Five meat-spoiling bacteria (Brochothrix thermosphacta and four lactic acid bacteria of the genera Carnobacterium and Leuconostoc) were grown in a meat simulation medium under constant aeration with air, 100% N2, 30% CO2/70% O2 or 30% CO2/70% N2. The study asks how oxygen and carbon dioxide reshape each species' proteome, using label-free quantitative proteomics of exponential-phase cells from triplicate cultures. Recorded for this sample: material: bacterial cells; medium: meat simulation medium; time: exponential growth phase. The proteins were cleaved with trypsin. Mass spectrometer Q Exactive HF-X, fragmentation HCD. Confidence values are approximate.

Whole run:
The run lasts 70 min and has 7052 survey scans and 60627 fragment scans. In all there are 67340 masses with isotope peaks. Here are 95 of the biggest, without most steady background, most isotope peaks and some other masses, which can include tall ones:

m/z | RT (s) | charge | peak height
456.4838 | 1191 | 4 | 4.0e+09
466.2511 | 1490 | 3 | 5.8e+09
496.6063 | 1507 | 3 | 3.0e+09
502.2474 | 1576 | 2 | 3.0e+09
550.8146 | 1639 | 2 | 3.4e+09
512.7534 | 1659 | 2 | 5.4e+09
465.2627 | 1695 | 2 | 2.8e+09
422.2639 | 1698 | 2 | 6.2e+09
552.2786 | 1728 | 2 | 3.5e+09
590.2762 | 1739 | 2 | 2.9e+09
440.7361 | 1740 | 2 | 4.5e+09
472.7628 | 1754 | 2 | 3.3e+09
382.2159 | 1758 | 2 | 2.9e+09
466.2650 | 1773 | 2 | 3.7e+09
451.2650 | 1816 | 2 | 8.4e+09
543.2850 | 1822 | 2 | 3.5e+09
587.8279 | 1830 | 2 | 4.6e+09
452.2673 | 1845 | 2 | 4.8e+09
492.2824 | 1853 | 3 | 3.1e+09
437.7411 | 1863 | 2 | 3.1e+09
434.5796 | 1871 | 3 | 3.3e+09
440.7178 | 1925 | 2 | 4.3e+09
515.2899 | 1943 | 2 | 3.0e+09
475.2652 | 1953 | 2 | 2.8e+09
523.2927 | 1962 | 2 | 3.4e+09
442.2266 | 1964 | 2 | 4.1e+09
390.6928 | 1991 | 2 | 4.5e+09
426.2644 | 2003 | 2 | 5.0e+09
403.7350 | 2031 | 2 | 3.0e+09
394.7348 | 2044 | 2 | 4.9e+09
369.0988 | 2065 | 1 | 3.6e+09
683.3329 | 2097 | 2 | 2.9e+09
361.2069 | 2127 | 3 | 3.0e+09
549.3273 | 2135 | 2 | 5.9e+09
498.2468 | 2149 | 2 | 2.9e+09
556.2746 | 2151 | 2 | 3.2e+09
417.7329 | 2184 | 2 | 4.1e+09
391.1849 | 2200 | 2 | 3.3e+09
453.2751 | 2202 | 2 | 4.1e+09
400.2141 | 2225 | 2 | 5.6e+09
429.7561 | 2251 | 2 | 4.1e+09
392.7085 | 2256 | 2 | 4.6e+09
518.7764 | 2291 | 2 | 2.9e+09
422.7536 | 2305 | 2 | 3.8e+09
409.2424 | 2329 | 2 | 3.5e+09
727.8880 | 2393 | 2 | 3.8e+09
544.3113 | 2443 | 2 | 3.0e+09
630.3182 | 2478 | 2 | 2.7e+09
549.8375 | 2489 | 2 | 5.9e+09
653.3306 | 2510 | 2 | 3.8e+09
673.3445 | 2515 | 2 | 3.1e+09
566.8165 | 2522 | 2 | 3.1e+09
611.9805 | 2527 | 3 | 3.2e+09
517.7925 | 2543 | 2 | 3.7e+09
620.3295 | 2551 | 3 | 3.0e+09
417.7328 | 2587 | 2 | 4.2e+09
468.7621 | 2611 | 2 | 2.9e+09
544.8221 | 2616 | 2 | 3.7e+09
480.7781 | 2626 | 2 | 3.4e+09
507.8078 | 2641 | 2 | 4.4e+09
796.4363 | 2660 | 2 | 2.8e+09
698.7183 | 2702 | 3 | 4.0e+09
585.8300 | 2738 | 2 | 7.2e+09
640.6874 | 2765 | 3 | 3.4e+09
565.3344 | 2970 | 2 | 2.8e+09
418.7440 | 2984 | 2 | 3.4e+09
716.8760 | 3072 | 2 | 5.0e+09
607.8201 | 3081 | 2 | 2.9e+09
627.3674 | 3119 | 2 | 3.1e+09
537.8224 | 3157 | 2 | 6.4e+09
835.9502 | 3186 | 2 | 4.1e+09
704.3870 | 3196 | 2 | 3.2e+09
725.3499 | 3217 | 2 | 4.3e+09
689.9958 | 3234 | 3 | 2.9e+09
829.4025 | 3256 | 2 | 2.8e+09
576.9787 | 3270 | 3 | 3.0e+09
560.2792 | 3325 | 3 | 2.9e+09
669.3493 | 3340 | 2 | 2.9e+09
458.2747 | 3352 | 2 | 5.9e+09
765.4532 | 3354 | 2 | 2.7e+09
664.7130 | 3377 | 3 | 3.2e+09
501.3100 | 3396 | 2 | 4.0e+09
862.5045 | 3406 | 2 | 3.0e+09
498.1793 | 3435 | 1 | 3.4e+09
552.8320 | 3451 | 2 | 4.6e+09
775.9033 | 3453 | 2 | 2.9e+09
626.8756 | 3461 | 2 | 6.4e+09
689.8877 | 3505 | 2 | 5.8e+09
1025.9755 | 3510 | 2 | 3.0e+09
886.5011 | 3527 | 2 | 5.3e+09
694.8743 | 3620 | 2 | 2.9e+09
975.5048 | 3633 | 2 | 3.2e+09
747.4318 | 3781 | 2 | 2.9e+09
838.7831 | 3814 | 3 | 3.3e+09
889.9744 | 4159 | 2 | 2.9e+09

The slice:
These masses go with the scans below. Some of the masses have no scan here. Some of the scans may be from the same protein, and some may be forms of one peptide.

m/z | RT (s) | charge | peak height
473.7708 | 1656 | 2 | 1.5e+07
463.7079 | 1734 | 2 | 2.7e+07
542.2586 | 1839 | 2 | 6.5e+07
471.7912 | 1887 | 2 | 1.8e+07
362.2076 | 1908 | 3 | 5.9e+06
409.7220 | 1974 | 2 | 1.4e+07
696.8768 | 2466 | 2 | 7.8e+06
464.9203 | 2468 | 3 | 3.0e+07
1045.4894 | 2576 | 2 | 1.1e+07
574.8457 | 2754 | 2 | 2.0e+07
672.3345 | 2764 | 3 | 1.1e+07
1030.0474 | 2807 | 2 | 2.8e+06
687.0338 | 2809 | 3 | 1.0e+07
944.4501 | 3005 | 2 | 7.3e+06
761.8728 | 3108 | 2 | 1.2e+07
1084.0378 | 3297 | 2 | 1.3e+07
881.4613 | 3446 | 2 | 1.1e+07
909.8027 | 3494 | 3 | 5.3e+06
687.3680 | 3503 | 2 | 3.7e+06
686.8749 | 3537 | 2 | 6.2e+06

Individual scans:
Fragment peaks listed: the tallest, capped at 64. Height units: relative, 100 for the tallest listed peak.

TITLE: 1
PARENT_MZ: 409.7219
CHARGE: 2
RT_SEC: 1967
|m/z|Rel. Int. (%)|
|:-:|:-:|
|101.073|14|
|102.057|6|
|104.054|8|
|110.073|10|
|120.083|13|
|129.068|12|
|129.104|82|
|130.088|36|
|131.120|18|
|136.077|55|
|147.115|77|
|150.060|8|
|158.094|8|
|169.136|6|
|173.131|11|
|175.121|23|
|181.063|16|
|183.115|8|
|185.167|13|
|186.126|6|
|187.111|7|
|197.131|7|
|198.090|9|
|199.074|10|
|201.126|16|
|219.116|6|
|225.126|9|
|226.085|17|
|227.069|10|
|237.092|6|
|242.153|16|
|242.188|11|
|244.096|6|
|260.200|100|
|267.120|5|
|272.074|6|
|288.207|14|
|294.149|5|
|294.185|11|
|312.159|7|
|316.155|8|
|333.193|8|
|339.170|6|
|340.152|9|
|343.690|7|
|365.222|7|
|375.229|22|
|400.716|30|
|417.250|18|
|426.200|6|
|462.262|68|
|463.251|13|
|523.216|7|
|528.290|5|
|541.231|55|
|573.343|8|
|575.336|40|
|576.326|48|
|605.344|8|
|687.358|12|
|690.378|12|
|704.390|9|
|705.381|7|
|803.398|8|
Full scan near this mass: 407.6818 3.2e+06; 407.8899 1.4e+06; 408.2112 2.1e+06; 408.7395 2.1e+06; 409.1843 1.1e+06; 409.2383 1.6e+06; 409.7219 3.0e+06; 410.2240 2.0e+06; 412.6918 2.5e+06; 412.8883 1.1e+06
Candidate peptides:
1. QDLSDLK, 99%
What each peak is: 260.20 [y2] | 129.10 [y1-H2O] | 147.12 [y1] | 462.26 [y4] | 541.23 [b5-H2O] | 130.09 [y1-NH3] | 400.72 [prec-H2O²⁺] | 375.23 [y3] | 226.09 [b2-H2O] | 201.13 [int. LS] | 101.07 [a1] | 690.38 [y6] | 173.13 [int. LS-CO] | 242.19 [y2-H2O] | 227.07 [b2-NH3] | 340.15 [b3-NH3] | 316.16 [int. DLS] | 183.12 [int. LS-H2O] | 426.20 [b4-H2O] | 339.17 [b3-H2O] | 244.10 [b2]

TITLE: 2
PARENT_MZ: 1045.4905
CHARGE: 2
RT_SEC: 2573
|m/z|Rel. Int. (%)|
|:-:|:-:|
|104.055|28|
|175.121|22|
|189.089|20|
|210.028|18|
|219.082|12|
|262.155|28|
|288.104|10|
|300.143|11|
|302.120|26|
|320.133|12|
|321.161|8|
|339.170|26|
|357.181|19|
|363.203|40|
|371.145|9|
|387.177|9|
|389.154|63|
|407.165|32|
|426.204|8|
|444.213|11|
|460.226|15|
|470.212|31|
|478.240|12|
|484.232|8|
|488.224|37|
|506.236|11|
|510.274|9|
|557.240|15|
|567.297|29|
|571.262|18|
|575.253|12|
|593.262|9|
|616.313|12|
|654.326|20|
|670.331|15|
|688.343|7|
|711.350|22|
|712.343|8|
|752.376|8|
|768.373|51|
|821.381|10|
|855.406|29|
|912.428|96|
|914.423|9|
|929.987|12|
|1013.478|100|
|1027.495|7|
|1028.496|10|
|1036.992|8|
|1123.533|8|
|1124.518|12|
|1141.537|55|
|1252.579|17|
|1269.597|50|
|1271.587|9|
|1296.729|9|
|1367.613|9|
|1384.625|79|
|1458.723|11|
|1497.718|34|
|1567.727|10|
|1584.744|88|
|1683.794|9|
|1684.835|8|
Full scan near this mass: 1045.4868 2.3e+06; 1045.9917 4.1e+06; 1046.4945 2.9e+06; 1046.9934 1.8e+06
Candidate peptides:
1. TSMSVSLDQQTGSGGSGFTSR, 99%
What each peak is: 1013.48 [y11] | 912.43 [y10] | 1584.74 [y16] | 1384.63 [y14] | 389.15 [b4-H2O] | 1141.54 [y12] | 768.37 [y8] | 1269.60 [y13] | 363.20 [y3] | 488.22 [b5-H2O] | 1497.72 [y15] | 407.17 [b4] | 855.41 [y9] | 567.30 [y5] | 104.06 [Imm-M] | 262.16 [y2] | 302.12 [b3-H2O] | 175.12 [y1] | 711.35 [y7] | 654.33 [y6] | 189.09 [b2] | 357.18 [int. LDQ] | 1252.58 [y13-NH3] | 575.25 [b6-H2O] | 478.24 [a5] | 219.08 [int. SM] | 320.13 [b3] | 1124.52 [y12-NH3] | 506.24 [b5] | 444.21 [int. SLDQ] | 1567.73 [y16-NH3] | 821.38 [b8] | 593.26 [b6] | 510.27 [y4] | 1123.53 [y12-H2O] | 688.34 [b7-H2O]

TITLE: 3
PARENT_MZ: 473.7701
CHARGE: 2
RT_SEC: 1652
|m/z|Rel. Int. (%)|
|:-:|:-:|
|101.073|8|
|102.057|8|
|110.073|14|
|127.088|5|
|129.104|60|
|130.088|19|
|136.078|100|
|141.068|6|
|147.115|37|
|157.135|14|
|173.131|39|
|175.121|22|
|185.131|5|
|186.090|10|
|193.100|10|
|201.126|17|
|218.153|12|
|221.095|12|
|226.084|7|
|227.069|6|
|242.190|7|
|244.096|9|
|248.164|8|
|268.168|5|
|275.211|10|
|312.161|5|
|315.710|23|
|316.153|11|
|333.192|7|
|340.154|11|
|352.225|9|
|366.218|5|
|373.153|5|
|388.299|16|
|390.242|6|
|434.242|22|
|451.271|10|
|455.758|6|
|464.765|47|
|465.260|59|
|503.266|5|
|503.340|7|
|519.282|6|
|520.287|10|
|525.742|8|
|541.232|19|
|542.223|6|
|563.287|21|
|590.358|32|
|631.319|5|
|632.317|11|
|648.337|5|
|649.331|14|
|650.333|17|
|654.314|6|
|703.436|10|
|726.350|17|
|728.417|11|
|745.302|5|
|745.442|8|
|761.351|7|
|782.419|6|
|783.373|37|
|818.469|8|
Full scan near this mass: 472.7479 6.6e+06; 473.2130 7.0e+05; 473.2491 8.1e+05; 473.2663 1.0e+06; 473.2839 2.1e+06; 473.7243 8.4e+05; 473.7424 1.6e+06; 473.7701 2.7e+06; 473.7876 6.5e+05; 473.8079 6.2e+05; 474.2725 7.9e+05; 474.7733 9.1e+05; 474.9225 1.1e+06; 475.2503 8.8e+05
Relative to scan 1, the neutral mass is about 128.10 Da heavier. Recurring here: that scan's b2 and y1. Shifted by that mass: scan 1's y2 to 388.30 (y3 here), y4 to 590.36 (y5 here), y6 to 818.47 (y7 here).
Candidate peptides:
1. QDLSDLKK, 99%
What each peak is: 129.10 [y1-H2O] | 465.26 [prec-NH3²⁺] | 464.77 [prec-H2O²⁺] | 147.12 [y1] | 590.36 [y5] | 541.23 [b5-H2O] | 130.09 [y1-NH3] | 388.30 [y3] | 316.15 [int. DLS] | 340.15 [b3-NH3] | 275.21 [y2] | 244.10 [b2] | 352.23 [y6²⁺] | 101.07 [a1] | 818.47 [y7] | 226.08 [b2-H2O] | 654.31 [b6-H2O] | 227.07 [b2-NH3] | 782.42 [b7-H2O]

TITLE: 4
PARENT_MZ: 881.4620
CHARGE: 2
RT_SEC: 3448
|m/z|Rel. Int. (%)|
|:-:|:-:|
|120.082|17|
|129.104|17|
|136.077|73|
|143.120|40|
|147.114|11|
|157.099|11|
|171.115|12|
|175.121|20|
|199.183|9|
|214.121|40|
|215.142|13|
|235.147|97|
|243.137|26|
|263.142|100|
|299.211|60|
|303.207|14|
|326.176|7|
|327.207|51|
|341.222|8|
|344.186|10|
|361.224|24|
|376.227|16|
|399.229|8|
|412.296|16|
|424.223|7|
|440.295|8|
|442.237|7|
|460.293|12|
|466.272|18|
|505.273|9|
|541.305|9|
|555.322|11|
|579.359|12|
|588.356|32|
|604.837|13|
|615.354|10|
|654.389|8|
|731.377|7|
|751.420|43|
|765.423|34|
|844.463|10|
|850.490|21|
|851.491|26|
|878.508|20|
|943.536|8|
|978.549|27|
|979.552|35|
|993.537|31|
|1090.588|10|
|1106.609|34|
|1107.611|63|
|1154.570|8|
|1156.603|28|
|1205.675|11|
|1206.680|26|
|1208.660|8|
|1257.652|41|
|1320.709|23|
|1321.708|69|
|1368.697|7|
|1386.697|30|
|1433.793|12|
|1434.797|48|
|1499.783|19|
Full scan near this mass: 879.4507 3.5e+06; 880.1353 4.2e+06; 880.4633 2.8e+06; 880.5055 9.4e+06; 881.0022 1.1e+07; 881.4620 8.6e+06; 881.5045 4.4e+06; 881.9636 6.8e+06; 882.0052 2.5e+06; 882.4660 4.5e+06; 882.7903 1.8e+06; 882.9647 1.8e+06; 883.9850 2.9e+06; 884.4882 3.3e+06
Candidate peptides:
1. YVIETYDLGELYGVK, 99%
What each peak is: 263.14 [b2] | 235.15 [a2] | 136.08 [Imm-Y] | 1257.65 [y11] | 765.42 [y7] | 993.54 [y9] | 1386.70 [y12] | 1156.60 [y10] | 878.51 [y8] | 1499.78 [y13] | 466.27 [y4] | 129.10 [y1-H2O] | 376.23 [b3] | 303.21 [y3] | 579.36 [y5] | 147.11 [y1] | 344.19 [int. IET] | 505.27 [b4] | 1368.70 [y12-H2O] | 326.18 [int. IET-H2O]
Probable co-eluting peptide: GVGIIDVQQVYGAVSVR (2+), giving 157.10 [b2] | 175.12 [y1] | 214.12 [b3] | 327.21 [b4] | 361.22 [y3] | 440.30 [b5] | 460.29 [y4] | 555.32 [b6] | 588.36 [y6] | 654.39 [b7] | 751.42 [y7] | 850.49 [y8] | 978.55 [y9] | 1106.61 [y10] | 1205.68 [y11] | 1320.71 [y12] | 1433.79 [y13]

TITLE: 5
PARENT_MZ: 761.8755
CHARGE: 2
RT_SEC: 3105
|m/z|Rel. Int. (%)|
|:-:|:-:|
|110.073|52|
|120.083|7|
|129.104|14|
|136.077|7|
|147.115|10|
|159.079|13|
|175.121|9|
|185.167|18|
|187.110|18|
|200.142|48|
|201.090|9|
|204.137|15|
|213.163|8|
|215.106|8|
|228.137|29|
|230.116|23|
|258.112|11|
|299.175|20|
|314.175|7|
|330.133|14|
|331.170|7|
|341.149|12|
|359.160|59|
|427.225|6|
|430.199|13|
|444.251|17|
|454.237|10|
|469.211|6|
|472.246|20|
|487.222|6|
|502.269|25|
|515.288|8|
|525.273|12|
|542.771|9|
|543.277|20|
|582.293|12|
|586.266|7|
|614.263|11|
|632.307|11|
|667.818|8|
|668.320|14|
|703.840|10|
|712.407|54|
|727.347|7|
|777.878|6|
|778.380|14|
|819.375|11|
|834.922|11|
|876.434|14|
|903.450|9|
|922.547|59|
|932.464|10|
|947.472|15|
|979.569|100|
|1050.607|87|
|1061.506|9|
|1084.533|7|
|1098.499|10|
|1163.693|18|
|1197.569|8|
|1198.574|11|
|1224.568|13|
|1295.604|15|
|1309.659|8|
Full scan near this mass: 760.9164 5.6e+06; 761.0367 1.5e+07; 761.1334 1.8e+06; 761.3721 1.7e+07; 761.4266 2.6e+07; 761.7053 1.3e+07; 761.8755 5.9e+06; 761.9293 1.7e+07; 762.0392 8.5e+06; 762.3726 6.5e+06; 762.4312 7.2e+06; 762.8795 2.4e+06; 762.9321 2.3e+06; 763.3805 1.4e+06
Candidate peptides:
1. NIAYELANDDWAK, 99%
What each peak is: 200.14 [a2] | 228.14 [b2] | 299.18 [b3] | 1295.60 [y11] | 129.10 [y1-H2O] | 1224.57 [y10] | 819.38 [y7] | 932.46 [y8] | 147.12 [y1] | 1061.51 [y9] | 136.08 [Imm-Y]
Probable co-eluting peptide: DVDFHLGNAEVHALMGENGAGK (3+), giving 204.14 [y2] | 215.11 [b2] | 330.13 [b3] | 614.26 [b5] | 632.31 [y7] | 727.35 [b6] | 876.43 [y9] | 947.47 [y10] | 1084.53 [y11] | 1098.50 [b10] | 1197.57 [b11]

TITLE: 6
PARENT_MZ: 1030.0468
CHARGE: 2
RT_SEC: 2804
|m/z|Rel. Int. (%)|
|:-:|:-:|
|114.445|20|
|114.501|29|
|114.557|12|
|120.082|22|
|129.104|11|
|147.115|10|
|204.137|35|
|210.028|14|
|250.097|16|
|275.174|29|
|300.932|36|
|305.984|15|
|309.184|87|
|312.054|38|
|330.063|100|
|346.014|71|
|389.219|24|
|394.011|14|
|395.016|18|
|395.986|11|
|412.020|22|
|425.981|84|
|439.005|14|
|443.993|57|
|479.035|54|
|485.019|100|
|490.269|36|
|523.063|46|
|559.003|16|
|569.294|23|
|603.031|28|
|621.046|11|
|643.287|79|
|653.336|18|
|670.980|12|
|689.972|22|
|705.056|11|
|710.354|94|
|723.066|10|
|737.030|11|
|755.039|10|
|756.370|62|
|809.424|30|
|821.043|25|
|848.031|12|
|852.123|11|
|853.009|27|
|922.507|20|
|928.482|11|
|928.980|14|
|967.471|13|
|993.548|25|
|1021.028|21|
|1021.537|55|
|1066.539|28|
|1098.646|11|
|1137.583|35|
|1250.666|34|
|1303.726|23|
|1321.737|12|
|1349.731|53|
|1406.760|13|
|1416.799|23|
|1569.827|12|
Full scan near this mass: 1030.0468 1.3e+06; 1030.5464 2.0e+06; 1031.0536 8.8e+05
Candidate peptides:
1. RQENDLPNVALVGYTNAGK, 99%
What each peak is: 710.35 [y7] | 643.29 [b5] | 756.37 [b6] | 1021.54 [prec-NH3²⁺] | 1349.73 [b12] | 490.27 [y5] | 204.14 [y2] | 1137.58 [b10] | 1250.67 [b11] | 809.42 [y8] | 275.17 [y3] | 1066.54 [b9] | 993.55 [y10] | 389.22 [y4] | 569.29 [b10²⁺] | 1303.73 [y13] | 1416.80 [y14] | 1021.03 [prec-H2O²⁺] | 922.51 [y9] | 653.34 [y6] | 928.98 [b17²⁺+i] | 1406.76 [b13] | 967.47 [b8] | 1321.74 [a12] | 1569.83 [b14] | 129.10 [y1-H2O] | 928.48 [b17²⁺] | 147.12 [y1]

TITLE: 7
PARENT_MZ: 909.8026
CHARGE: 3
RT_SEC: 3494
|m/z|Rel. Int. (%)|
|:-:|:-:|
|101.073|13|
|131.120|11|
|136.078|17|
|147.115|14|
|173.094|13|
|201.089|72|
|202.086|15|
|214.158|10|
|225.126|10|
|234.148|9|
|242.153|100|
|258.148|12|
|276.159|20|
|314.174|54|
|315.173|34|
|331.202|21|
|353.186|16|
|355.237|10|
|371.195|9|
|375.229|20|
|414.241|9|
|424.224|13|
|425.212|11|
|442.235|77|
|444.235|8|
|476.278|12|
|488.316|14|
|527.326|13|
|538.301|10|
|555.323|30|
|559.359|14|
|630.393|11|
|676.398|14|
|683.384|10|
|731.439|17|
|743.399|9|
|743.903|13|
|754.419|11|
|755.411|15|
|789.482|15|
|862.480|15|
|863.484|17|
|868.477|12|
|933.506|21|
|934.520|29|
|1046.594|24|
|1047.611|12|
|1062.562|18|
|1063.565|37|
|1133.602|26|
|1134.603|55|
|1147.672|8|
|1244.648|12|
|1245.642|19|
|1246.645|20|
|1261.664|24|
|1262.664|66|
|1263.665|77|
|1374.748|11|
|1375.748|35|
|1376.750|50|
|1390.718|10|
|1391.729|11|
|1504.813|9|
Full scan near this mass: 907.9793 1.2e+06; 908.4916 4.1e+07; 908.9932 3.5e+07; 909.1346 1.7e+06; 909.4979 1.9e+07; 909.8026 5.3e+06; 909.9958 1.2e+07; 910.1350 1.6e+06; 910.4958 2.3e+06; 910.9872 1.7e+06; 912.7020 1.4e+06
Candidate peptides:
1. LAANHTFLSESYDETGSLLTVELSK as its M+2 isotope, 90%
What each peak is: 136.08 [Imm-Y] | 353.19 [b4-NH3] | 789.48 [y7] | 676.40 [y6] | 147.12 [y1] | 868.48 [b8] | 476.28 [y4] | 1391.73 [y13] | 234.15 [y2] | 1147.67 [y11]

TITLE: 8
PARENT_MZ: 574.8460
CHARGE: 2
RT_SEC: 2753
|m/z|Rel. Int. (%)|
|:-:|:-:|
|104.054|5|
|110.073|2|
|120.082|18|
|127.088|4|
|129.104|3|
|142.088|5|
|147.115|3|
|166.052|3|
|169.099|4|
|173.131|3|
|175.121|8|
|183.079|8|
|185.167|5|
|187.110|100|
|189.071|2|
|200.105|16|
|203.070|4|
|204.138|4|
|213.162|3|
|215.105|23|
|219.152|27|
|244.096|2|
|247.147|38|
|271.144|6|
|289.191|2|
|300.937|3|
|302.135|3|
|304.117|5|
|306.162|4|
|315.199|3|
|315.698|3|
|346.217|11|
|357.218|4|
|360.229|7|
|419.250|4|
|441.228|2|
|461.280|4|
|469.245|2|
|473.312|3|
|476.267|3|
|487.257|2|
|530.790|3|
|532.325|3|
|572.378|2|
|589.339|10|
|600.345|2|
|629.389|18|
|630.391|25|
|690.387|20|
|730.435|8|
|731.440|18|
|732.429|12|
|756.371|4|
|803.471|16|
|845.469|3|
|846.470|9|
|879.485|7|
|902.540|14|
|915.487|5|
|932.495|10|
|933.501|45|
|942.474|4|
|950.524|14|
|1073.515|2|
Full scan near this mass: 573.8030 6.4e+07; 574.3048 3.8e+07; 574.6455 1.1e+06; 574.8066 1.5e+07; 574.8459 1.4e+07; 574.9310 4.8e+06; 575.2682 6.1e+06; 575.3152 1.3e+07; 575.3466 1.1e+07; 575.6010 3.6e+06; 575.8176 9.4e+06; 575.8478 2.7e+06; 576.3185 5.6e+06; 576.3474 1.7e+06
Candidate peptides:
1. VFVITGATGVGK, 99%
What each peak is: 187.11 [y2-NH3] | 247.15 [b2] | 219.15 [a2] | 690.39 [y8] | 120.08 [Imm-F] | 803.47 [y9] | 902.54 [y10] | 346.22 [b3] | 589.34 [y7] | 360.23 [y4] | 185.17 [int. VI-CO] | 461.28 [y5] | 204.14 [y2] | 129.10 [y1-H2O] | 147.12 [y1] | 213.16 [int. VI]
Probable co-eluting peptide: DVSDTPIIMR (2+), giving 175.12 [y1] | 215.11 [b2] | 306.16 [y2] | 419.25 [y3] | 629.39 [y5] | 730.44 [y6] | 845.47 [y7] | 932.50 [y8]

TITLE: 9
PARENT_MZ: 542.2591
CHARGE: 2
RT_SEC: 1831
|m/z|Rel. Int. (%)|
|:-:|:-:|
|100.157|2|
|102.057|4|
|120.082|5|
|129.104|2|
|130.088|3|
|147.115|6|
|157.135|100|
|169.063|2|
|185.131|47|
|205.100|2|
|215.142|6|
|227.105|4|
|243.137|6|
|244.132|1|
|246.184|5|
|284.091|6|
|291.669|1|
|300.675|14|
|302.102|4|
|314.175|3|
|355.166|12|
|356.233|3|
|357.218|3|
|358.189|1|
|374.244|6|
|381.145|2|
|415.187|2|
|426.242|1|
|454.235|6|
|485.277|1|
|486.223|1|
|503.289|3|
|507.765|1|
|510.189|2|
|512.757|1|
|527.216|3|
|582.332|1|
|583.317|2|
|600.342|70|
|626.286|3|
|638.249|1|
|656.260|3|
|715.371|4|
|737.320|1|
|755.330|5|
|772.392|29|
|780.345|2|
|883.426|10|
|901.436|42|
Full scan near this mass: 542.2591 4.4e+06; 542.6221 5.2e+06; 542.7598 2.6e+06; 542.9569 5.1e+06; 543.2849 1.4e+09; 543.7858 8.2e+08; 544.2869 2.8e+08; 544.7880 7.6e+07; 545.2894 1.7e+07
Candidate peptides:
1. FGVGSDTADSK, 90%
What each peak is: 147.12 [y1] | 120.08 [Imm-F] | 130.09 [y1-NH3] | 780.35 [y8] | 205.10 [b2]

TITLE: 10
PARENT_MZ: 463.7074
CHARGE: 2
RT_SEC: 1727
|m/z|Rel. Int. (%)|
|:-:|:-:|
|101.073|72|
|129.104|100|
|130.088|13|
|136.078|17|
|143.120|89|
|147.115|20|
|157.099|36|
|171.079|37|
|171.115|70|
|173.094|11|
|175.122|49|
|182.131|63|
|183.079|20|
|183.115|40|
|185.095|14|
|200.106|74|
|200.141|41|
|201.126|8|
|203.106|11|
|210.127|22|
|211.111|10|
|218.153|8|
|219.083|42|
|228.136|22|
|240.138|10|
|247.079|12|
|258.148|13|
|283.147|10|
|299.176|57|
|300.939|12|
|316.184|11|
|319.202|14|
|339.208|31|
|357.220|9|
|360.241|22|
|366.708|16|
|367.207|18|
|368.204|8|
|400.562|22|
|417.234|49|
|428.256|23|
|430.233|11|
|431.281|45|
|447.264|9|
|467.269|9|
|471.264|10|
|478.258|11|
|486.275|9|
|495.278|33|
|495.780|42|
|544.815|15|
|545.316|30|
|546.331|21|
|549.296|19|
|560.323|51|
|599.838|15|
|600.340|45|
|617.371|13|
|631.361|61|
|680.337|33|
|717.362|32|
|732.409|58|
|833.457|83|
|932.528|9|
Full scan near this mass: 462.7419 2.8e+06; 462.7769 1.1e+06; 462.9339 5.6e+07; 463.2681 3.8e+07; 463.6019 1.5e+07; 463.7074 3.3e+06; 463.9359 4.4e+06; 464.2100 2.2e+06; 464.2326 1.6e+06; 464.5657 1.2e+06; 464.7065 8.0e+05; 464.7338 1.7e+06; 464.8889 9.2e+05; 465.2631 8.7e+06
Candidate peptides:
1. DMMATTEK, 90%
What each peak is: 129.10 [y1-H2O] | 219.08 [a2] | 680.34 [y6] | 147.12 [y1] | 549.30 [y5] | 130.09 [y1-NH3] | 258.15 [y2-H2O] | 247.08 [b2] | 478.26 [y4]
Probable co-eluting peptide: VAQVGVTTAEAGKR (3+), giving 171.12 [b2] | 175.12 [y1] | 299.18 [b3] | 360.24 [y3] | 431.28 [y4] | 560.32 [y5] | 631.36 [y6] | 732.41 [y7] | 833.46 [y8] | 932.53 [y9]

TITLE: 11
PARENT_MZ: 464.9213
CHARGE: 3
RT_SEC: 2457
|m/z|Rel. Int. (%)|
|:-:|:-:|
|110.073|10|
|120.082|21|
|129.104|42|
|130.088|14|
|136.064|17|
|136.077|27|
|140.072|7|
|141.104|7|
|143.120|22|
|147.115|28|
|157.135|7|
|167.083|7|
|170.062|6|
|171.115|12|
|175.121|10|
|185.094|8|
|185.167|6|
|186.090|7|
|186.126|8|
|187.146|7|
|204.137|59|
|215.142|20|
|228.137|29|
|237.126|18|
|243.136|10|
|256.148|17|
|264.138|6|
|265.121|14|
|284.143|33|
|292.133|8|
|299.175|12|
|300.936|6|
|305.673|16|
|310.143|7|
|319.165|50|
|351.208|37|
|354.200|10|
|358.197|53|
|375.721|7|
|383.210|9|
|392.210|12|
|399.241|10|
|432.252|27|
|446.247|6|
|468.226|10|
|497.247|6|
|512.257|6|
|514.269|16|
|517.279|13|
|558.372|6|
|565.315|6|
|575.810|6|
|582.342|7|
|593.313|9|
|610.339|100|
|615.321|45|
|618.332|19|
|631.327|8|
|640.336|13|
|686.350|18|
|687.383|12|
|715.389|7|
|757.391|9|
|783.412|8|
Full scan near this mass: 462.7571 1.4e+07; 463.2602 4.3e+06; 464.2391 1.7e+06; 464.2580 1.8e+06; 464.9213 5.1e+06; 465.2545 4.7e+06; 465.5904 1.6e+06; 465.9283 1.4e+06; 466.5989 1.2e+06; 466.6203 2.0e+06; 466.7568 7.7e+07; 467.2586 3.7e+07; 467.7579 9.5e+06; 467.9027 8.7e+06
Candidate peptides:
1. LERPNPATYFGK, 99%
What each peak is: 610.34 [b5] | 204.14 [y2] | 615.32 [y5] | 129.10 [y1-H2O] | 351.21 [y3] | 147.12 [y1] | 136.08 [Imm-Y] | 120.08 [Imm-F] | 215.14 [a2] | 686.35 [y6] | 237.13 [int. TY-CO] | 305.67 [b5²⁺] | 514.27 [y4] | 265.12 [int. TY] | 130.09 [y1-NH3] | 640.34 [y11²⁺] | 392.21 [y7²⁺] | 354.20 [b6²⁺] | 399.24 [b3] | 243.14 [b2] | 593.31 [b5-NH3] | 383.21 [y7-H2O²⁺] | 186.13 [y2-H2O] | 631.33 [y11-H2O²⁺] | 783.41 [y7] | 582.34 [a5] | 575.81 [y10²⁺] | 497.25 [y4-NH3]

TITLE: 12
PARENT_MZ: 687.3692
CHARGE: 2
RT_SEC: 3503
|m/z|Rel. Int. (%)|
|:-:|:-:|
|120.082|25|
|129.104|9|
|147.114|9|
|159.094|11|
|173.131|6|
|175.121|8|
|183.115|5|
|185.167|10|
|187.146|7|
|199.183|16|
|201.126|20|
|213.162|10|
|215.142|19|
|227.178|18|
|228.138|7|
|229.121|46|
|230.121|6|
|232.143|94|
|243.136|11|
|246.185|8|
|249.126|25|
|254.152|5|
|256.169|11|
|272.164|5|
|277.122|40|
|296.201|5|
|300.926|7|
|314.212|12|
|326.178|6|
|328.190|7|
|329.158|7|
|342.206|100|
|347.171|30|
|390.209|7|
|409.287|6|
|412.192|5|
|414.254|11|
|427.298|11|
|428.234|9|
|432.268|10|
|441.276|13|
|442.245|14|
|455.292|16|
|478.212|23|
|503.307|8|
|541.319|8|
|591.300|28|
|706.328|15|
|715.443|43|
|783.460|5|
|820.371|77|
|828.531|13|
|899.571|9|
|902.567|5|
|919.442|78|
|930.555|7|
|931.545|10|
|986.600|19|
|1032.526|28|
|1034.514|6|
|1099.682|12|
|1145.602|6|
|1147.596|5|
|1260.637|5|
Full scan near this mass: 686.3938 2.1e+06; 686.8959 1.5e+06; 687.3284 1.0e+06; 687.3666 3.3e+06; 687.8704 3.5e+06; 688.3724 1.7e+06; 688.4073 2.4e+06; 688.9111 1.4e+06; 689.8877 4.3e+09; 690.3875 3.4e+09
Candidate peptides:
1. LDLLVNDIMN[Deamidated]GR, 99%
What each peak is: 342.21 [b3] | 232.14 [y2] | 919.44 [y8] | 820.37 [y7] | 229.12 [b2] | 347.17 [y3] | 1032.53 [y9] | 591.30 [y5] | 478.21 [y4] | 201.13 [a2] | 227.18 [int. LL] | 455.29 [b4] | 199.18 [int. LL-CO] | 706.33 [y6] | 441.28 [int. DLLV] | 314.21 [a3] | 427.30 [a4] | 213.16 [int. LV] | 185.17 [int. LV-CO] | 175.12 [y1] | 329.16 [y3-H2O] | 1145.60 [y10] | 1260.64 [y11]

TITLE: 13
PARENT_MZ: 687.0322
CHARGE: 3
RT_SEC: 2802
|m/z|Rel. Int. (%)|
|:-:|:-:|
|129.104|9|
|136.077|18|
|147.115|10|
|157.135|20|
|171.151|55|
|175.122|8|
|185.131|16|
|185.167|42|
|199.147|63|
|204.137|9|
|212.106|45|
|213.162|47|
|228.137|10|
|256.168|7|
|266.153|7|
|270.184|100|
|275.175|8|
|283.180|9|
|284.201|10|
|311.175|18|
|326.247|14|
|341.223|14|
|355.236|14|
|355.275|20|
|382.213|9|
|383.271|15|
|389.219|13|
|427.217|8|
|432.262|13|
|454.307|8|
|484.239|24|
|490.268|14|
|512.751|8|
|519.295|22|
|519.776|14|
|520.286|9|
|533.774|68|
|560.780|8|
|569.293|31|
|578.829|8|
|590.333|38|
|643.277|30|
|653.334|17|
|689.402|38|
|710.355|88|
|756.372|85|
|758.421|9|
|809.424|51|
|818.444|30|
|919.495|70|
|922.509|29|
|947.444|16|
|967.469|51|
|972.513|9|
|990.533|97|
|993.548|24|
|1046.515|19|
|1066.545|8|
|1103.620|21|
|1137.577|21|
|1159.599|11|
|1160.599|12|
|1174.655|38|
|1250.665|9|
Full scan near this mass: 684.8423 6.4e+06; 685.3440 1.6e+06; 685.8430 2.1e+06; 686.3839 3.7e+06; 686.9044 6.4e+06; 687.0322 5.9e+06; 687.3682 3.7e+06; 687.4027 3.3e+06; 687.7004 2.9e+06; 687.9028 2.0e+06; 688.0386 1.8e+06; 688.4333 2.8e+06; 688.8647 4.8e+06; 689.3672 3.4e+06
Same neutral mass as scan 6, in a different charge state and at about the same time. Shared peaks include scan 6's y3, y4, y5, y6, y7, y8, y9 and y10.
Candidate peptides:
1. RQENDLPNVALVGYTNAGK, 99%
What each peak is: 270.18 [int. LVG] | 710.36 [y7] | 756.37 [b6] | 533.77 [b9²⁺] | 809.42 [y8] | 967.47 [b8] | 569.29 [b10²⁺] | 922.51 [y9] | 993.55 [y10] | 484.24 [b8²⁺] | 1137.58 [b10] | 136.08 [Imm-Y] | 311.18 [int. PNV] | 653.33 [y6] | 383.27 [int. VALV] | 490.27 [y5] | 341.22 [int. ALVG] | 389.22 [y4] | 284.20 [int. VAL] | 147.12 [y1] | 129.10 [y1-H2O] | 1250.67 [b11] | 382.21 [int. PNVA] | 204.14 [y2] | 1066.55 [b9] | 427.22 [b7²⁺] | 560.78 [b10-NH3²⁺] | 275.18 [y3]
Probable co-eluting peptide: VLIVEDEENLAK (2+), giving 213.16 [b2] | 326.25 [b3] | 947.44 [y8] | 1046.52 [y9] | 1159.60 [y10]

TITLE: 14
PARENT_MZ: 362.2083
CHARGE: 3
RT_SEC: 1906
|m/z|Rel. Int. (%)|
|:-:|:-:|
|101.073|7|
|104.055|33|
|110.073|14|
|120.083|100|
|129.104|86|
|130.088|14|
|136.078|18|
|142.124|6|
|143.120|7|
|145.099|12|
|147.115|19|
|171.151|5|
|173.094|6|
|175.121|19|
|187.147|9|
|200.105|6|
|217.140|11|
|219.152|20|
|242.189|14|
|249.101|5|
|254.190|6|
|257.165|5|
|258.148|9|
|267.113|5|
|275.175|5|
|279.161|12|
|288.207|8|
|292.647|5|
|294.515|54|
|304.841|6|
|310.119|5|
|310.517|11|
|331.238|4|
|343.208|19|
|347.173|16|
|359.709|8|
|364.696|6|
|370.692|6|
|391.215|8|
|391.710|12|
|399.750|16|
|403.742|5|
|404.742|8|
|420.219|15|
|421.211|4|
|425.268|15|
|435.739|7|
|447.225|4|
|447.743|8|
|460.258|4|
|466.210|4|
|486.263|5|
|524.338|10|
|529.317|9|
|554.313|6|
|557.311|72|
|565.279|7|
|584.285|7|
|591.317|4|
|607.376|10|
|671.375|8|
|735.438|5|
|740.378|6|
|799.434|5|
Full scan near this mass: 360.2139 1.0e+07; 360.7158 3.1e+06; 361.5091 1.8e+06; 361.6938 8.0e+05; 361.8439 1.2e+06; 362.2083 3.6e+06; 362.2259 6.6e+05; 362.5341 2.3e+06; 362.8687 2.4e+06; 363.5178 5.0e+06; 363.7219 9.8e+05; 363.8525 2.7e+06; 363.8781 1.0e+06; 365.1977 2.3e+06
Candidate peptides:
1. ITAQM[Oxidation]VHIR, 99%
What each peak is: 104.06 [Imm-M] | 175.12 [y1] | 425.27 [y3] | 110.07 [Imm-H] | 391.71 [y6-NH3²⁺] | 524.34 [y4] | 607.38 [y5-CH4SO] | 187.15 [a2] | 671.38 [y5] | 288.21 [y2] | 435.74 [y7²⁺] | 101.07 [Imm-Q] | 799.43 [y6] | 486.26 [y8²⁺] | 403.74 [y7-CH4SO²⁺] | 735.44 [y6-CH4SO]

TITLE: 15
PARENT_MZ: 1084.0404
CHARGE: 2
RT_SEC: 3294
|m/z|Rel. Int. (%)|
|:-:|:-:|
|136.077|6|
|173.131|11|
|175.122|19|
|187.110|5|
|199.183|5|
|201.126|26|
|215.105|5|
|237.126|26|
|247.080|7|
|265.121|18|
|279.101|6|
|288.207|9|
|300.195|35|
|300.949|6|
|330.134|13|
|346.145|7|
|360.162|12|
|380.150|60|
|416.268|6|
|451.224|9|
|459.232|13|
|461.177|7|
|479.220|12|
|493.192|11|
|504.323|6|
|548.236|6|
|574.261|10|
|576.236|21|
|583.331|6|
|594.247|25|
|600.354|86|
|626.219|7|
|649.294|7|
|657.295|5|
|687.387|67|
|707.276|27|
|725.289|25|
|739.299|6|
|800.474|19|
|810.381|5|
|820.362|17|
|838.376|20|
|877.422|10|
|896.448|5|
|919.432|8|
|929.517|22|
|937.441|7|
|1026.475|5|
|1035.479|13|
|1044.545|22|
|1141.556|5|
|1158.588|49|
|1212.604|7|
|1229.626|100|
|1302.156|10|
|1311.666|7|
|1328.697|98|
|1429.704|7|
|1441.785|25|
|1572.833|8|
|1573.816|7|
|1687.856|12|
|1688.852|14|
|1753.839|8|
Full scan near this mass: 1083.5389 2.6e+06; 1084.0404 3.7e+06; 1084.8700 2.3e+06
Candidate peptides:
1. TYDVDMIVANDELSPSQIR as its M+1 isotope, 99%
What each peak is: 1229.63 [y11] | 1328.70 [y12] | 600.35 [y5] | 687.39 [y6] | 380.15 [b3] | 1158.59 [y10] | 707.28 [b6-H2O] | 201.13 [int. LS] | 237.13 [a2] | 725.29 [b6] | 594.25 [b5] | 1441.79 [y13] | 929.52 [y8] | 1044.55 [y9] | 576.24 [b5-H2O] | 838.38 [b7] | 800.47 [y7] | 175.12 [y1] | 265.12 [b2] | 820.36 [b7-H2O] | 1688.85 [y15+i] | 330.13 [int. DVD] | 459.23 [int. VDMI] | 1687.86 [y15] | 479.22 [b4] | 360.16 [int. DMI] | 173.13 [int. LS-CO] | 288.21 [y2] | 451.22 [a4] | 1572.83 [y14] | 919.43 [b8-H2O] | 1212.60 [y11-NH3] | 461.18 [int. DVDM] | 1311.67 [y12-NH3] | 937.44 [b8] | 346.15 [int. VDM] | 247.08 [int. DM] | 136.08 [Imm-Y] | 279.10 [int. YD] | 583.33 [y5-NH3] | 416.27 [y3] | 810.38 [a7] | 215.11 [int. DV] | 1141.56 [y10-NH3] | 187.11 [int. DV-CO]

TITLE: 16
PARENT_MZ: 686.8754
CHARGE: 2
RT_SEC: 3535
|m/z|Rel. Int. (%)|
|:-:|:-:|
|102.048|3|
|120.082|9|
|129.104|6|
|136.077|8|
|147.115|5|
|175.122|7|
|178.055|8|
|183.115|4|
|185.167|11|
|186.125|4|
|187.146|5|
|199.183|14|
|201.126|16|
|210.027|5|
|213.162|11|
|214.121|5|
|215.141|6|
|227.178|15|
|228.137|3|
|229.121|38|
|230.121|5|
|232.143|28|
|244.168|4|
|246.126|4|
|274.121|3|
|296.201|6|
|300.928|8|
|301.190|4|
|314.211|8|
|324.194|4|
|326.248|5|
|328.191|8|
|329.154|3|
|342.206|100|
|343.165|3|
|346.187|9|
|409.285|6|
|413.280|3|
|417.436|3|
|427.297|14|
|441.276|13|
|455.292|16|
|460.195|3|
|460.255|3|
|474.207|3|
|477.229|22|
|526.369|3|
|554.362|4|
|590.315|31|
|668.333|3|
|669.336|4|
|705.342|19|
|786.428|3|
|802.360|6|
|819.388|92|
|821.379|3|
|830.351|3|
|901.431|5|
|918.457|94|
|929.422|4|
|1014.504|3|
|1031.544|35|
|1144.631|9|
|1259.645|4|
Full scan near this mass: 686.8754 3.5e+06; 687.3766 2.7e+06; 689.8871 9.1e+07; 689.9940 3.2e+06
Compared with scan 12, the neutral mass is about 0.99 Da lighter. Recurring here: scan 12's b2, b3, b4, y1 and y2. Moved by the same mass: that scan's y3 to 346.19, y4 to 477.23, y5 to 590.32, y6 to 705.34, y7 to 819.39.
Candidate peptides:
1. LDLLVNDIMNGR, 99%
What each peak is: 342.21 [b3] | 918.46 [y8] | 819.39 [y7] | 229.12 [b2] | 1031.54 [y9] | 590.32 [y5] | 232.14 [y2] | 477.23 [y4] | 705.34 [y6] | 455.29 [b4] | 201.13 [a2] | 227.18 [int. LL] | 199.18 [int. LL-CO] | 427.30 [a4] | 441.28 [int. DLLV] | 185.17 [int. LV-CO] | 213.16 [int. LV] | 346.19 [y3] | 1144.63 [y10] | 314.21 [a3] | 175.12 [y1] | 802.36 [y7-NH3] | 326.25 [int. LLV] | 214.12 [int. VN] | 901.43 [y8-NH3] | 554.36 [b5] | 1259.65 [y11] | 186.13 [int. VN-CO] | 324.19 [b3-H2O] | 343.17 [int. NDI] | 526.37 [a5] | 474.21 [int. NDIM]

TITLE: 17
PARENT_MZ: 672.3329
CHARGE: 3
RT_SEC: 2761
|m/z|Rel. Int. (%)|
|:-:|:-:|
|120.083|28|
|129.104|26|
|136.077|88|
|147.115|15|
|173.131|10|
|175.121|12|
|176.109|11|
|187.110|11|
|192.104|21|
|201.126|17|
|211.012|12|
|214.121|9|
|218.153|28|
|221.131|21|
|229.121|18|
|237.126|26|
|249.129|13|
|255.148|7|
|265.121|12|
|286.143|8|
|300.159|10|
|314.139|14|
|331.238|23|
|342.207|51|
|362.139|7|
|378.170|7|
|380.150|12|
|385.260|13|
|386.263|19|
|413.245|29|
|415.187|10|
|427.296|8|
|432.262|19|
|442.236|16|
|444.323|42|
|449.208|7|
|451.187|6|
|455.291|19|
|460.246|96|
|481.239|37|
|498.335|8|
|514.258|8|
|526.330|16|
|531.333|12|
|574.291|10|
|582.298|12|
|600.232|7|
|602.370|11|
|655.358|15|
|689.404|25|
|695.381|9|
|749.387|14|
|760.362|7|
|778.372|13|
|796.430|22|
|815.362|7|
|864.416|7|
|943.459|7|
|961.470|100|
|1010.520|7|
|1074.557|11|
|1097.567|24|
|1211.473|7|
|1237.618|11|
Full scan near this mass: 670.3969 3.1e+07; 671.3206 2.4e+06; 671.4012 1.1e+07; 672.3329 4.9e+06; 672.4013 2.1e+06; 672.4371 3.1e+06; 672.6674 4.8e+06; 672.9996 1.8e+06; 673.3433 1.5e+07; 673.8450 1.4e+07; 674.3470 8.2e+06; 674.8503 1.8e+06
Candidate peptides:
1. YTDLADVYIPDSNADSKK, 90%
What each peak is: 961.47 [y9] | 460.25 [y4-NH3] | 136.08 [Imm-Y] | 481.24 [y9²⁺] | 129.10 [y1-H2O] | 237.13 [a2] | 147.12 [y1] | 749.39 [y7] | 778.37 [b7] | 265.12 [b2] | 380.15 [b3] | 1074.56 [y10] | 1237.62 [y11] | 300.16 [int. DLA] | 415.19 [int. DLAD] | 286.14 [int. ADV] | 600.23 [int. PDSNAD] | 449.21 [int. ADVY] | 864.42 [y8] | 362.14 [b3-H2O] | 943.46 [y9-H2O] | 760.36 [b7-H2O] | 378.17 [int. DVY]

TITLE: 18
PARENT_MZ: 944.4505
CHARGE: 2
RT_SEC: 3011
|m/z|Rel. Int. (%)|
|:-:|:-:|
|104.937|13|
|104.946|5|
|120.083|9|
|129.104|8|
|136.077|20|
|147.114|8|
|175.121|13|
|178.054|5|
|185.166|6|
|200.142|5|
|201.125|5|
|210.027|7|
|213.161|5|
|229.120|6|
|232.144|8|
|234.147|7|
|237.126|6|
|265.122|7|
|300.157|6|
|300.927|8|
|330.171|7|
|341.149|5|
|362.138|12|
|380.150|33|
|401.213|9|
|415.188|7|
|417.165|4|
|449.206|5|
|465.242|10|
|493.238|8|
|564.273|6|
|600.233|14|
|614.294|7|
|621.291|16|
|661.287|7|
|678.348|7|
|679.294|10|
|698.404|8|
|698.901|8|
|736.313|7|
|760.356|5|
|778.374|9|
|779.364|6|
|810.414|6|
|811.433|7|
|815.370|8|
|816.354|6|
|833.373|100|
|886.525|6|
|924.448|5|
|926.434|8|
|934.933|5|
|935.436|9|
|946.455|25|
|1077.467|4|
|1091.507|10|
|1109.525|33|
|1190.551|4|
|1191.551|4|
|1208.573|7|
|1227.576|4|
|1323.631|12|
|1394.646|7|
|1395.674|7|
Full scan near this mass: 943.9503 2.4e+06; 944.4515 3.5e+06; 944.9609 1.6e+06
Candidate peptides:
1. YTDLADVYIPDSNADSK as its M+1 isotope, 99%
What each peak is: 833.37 [y8] | 380.15 [b3] | 1109.53 [y10] | 946.46 [y9] | 136.08 [Imm-Y] | 621.29 [y6] | 600.23 [int. PDSNAD] | 1323.63 [y12] | 362.14 [b3-H2O] | 679.29 [b6] | 1091.51 [y10-H2O] | 465.24 [a4] | 778.37 [b7] | 935.44 [prec-NH3²⁺] | 493.24 [b4] | 147.11 [y1] | 129.10 [y1-H2O] | 815.37 [y8-H2O] | 234.15 [y2] | 415.19 [int. DLAD] | 330.17 [int. TDL] | 661.29 [b6-H2O] | 265.12 [b2] | 1208.57 [y11] | 1394.65 [y13] | 736.31 [y7] | 237.13 [a2] | 816.35 [y8-NH3] | 229.12 [int. DL] | 564.27 [b5] | 300.16 [int. DLA] | 934.93 [prec-H2O²⁺] | 760.36 [b7-H2O] | 449.21 [int. ADVY] | 201.13 [int. DL-CO] | 1191.55 [y11-NH3]

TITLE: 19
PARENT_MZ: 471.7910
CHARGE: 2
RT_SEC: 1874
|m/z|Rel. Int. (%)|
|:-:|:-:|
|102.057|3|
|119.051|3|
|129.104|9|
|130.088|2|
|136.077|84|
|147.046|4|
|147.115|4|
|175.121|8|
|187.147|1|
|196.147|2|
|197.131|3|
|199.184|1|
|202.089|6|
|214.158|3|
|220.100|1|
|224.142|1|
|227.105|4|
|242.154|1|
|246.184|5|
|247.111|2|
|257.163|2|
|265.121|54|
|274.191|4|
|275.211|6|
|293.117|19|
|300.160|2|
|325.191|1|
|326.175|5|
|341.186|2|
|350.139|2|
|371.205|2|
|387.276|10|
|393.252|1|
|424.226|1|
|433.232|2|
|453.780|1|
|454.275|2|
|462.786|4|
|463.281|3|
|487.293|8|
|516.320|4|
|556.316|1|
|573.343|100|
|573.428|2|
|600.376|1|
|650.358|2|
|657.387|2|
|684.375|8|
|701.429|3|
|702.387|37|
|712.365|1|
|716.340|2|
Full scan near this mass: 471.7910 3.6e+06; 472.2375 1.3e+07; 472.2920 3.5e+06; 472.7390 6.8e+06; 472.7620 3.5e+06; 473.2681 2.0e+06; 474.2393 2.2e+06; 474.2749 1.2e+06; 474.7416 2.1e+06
Candidate peptides:
1. QLTLPDKK, 90%
What each peak is: 129.10 [y1-H2O] | 487.29 [y4] | 275.21 [y2] | 326.18 [b3-NH3] | 462.79 [prec-H2O²⁺] | 147.12 [y1] | 463.28 [prec-NH3²⁺] | 701.43 [y6] | 214.16 [a2] | 130.09 [y1-NH3] | 650.36 [b6-H2O] | 224.14 [b2-H2O] | 242.15 [b2] | 600.38 [y5] | 325.19 [b3-H2O]

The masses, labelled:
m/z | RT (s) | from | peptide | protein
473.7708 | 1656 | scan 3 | QDLSDLKK | hflX
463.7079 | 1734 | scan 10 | DMMATTEK | hflX
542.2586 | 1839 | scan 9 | FGVGSDTADSK | hflX
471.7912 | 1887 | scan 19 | QLTLPDKK | hflX
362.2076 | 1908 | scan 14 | ITAQM[Oxidation]VHIR | hflX
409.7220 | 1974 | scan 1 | QDLSDLK | hflX
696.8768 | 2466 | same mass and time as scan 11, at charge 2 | LERPNPATYFGK | hflX
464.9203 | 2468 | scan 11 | LERPNPATYFGK | hflX
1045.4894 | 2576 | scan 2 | TSMSVSLDQQTGSGGSGFTSR | hflX
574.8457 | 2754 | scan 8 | VFVITGATGVGK | AAA family ATPase (A0AB35G0P0)
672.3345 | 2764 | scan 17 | YTDLADVYIPDSNADSKK | Uncharacterized protein (A0AB35G2G6)
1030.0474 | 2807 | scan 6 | RQENDLPNVALVGYTNAGK | hflX
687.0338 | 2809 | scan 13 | RQENDLPNVALVGYTNAGK | hflX
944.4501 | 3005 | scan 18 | YTDLADVYIPDSNADSK as its M+1 isotope | Uncharacterized protein (A0AB35G2G6)
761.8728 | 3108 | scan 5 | NIAYELANDDWAK | AAA family ATPase (A0AB35G0P0)
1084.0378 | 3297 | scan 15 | TYDVDMIVANDELSPSQIR as its M+1 isotope | hflX
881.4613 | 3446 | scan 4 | YVIETYDLGELYGVK | Uncharacterized protein (A0AB35G2G6)
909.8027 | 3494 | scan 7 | LAANHTFLSESYDETGSLLTVELSK as its M+2 isotope | hflX
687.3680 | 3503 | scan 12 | LDLLVNDIMN[Deamidated]GR | AAA family ATPase (A0AB35G0P0)
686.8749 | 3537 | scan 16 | LDLLVNDIMNGR | AAA family ATPase (A0AB35G0P0)

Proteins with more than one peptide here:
- Scans 1, 2, 3, 6, 7, 9, 10, 11, 13, 14, 15 and 19: 11 peptides of GTPase HflX (hflX, A0AB35G029). These scans cover residues 52-63, 75-93, 141-161, 175-191, 200-218, 229-239, 257-264, 312-319 and 397-421 of its 432 residues.
- Scans 4, 17 and 18: 3 peptides of Uncharacterized protein (KII88_09545, A0AB35G2G6). These scans cover residues 20-37 and 42-56 of its 85 residues.
- Scans 5, 8, 12 and 16: 3 peptides of AAA family ATPase (KII88_07360, A0AB35G0P0). These scans cover residues 6-17, 160-172 and 177-188 of its 194 residues.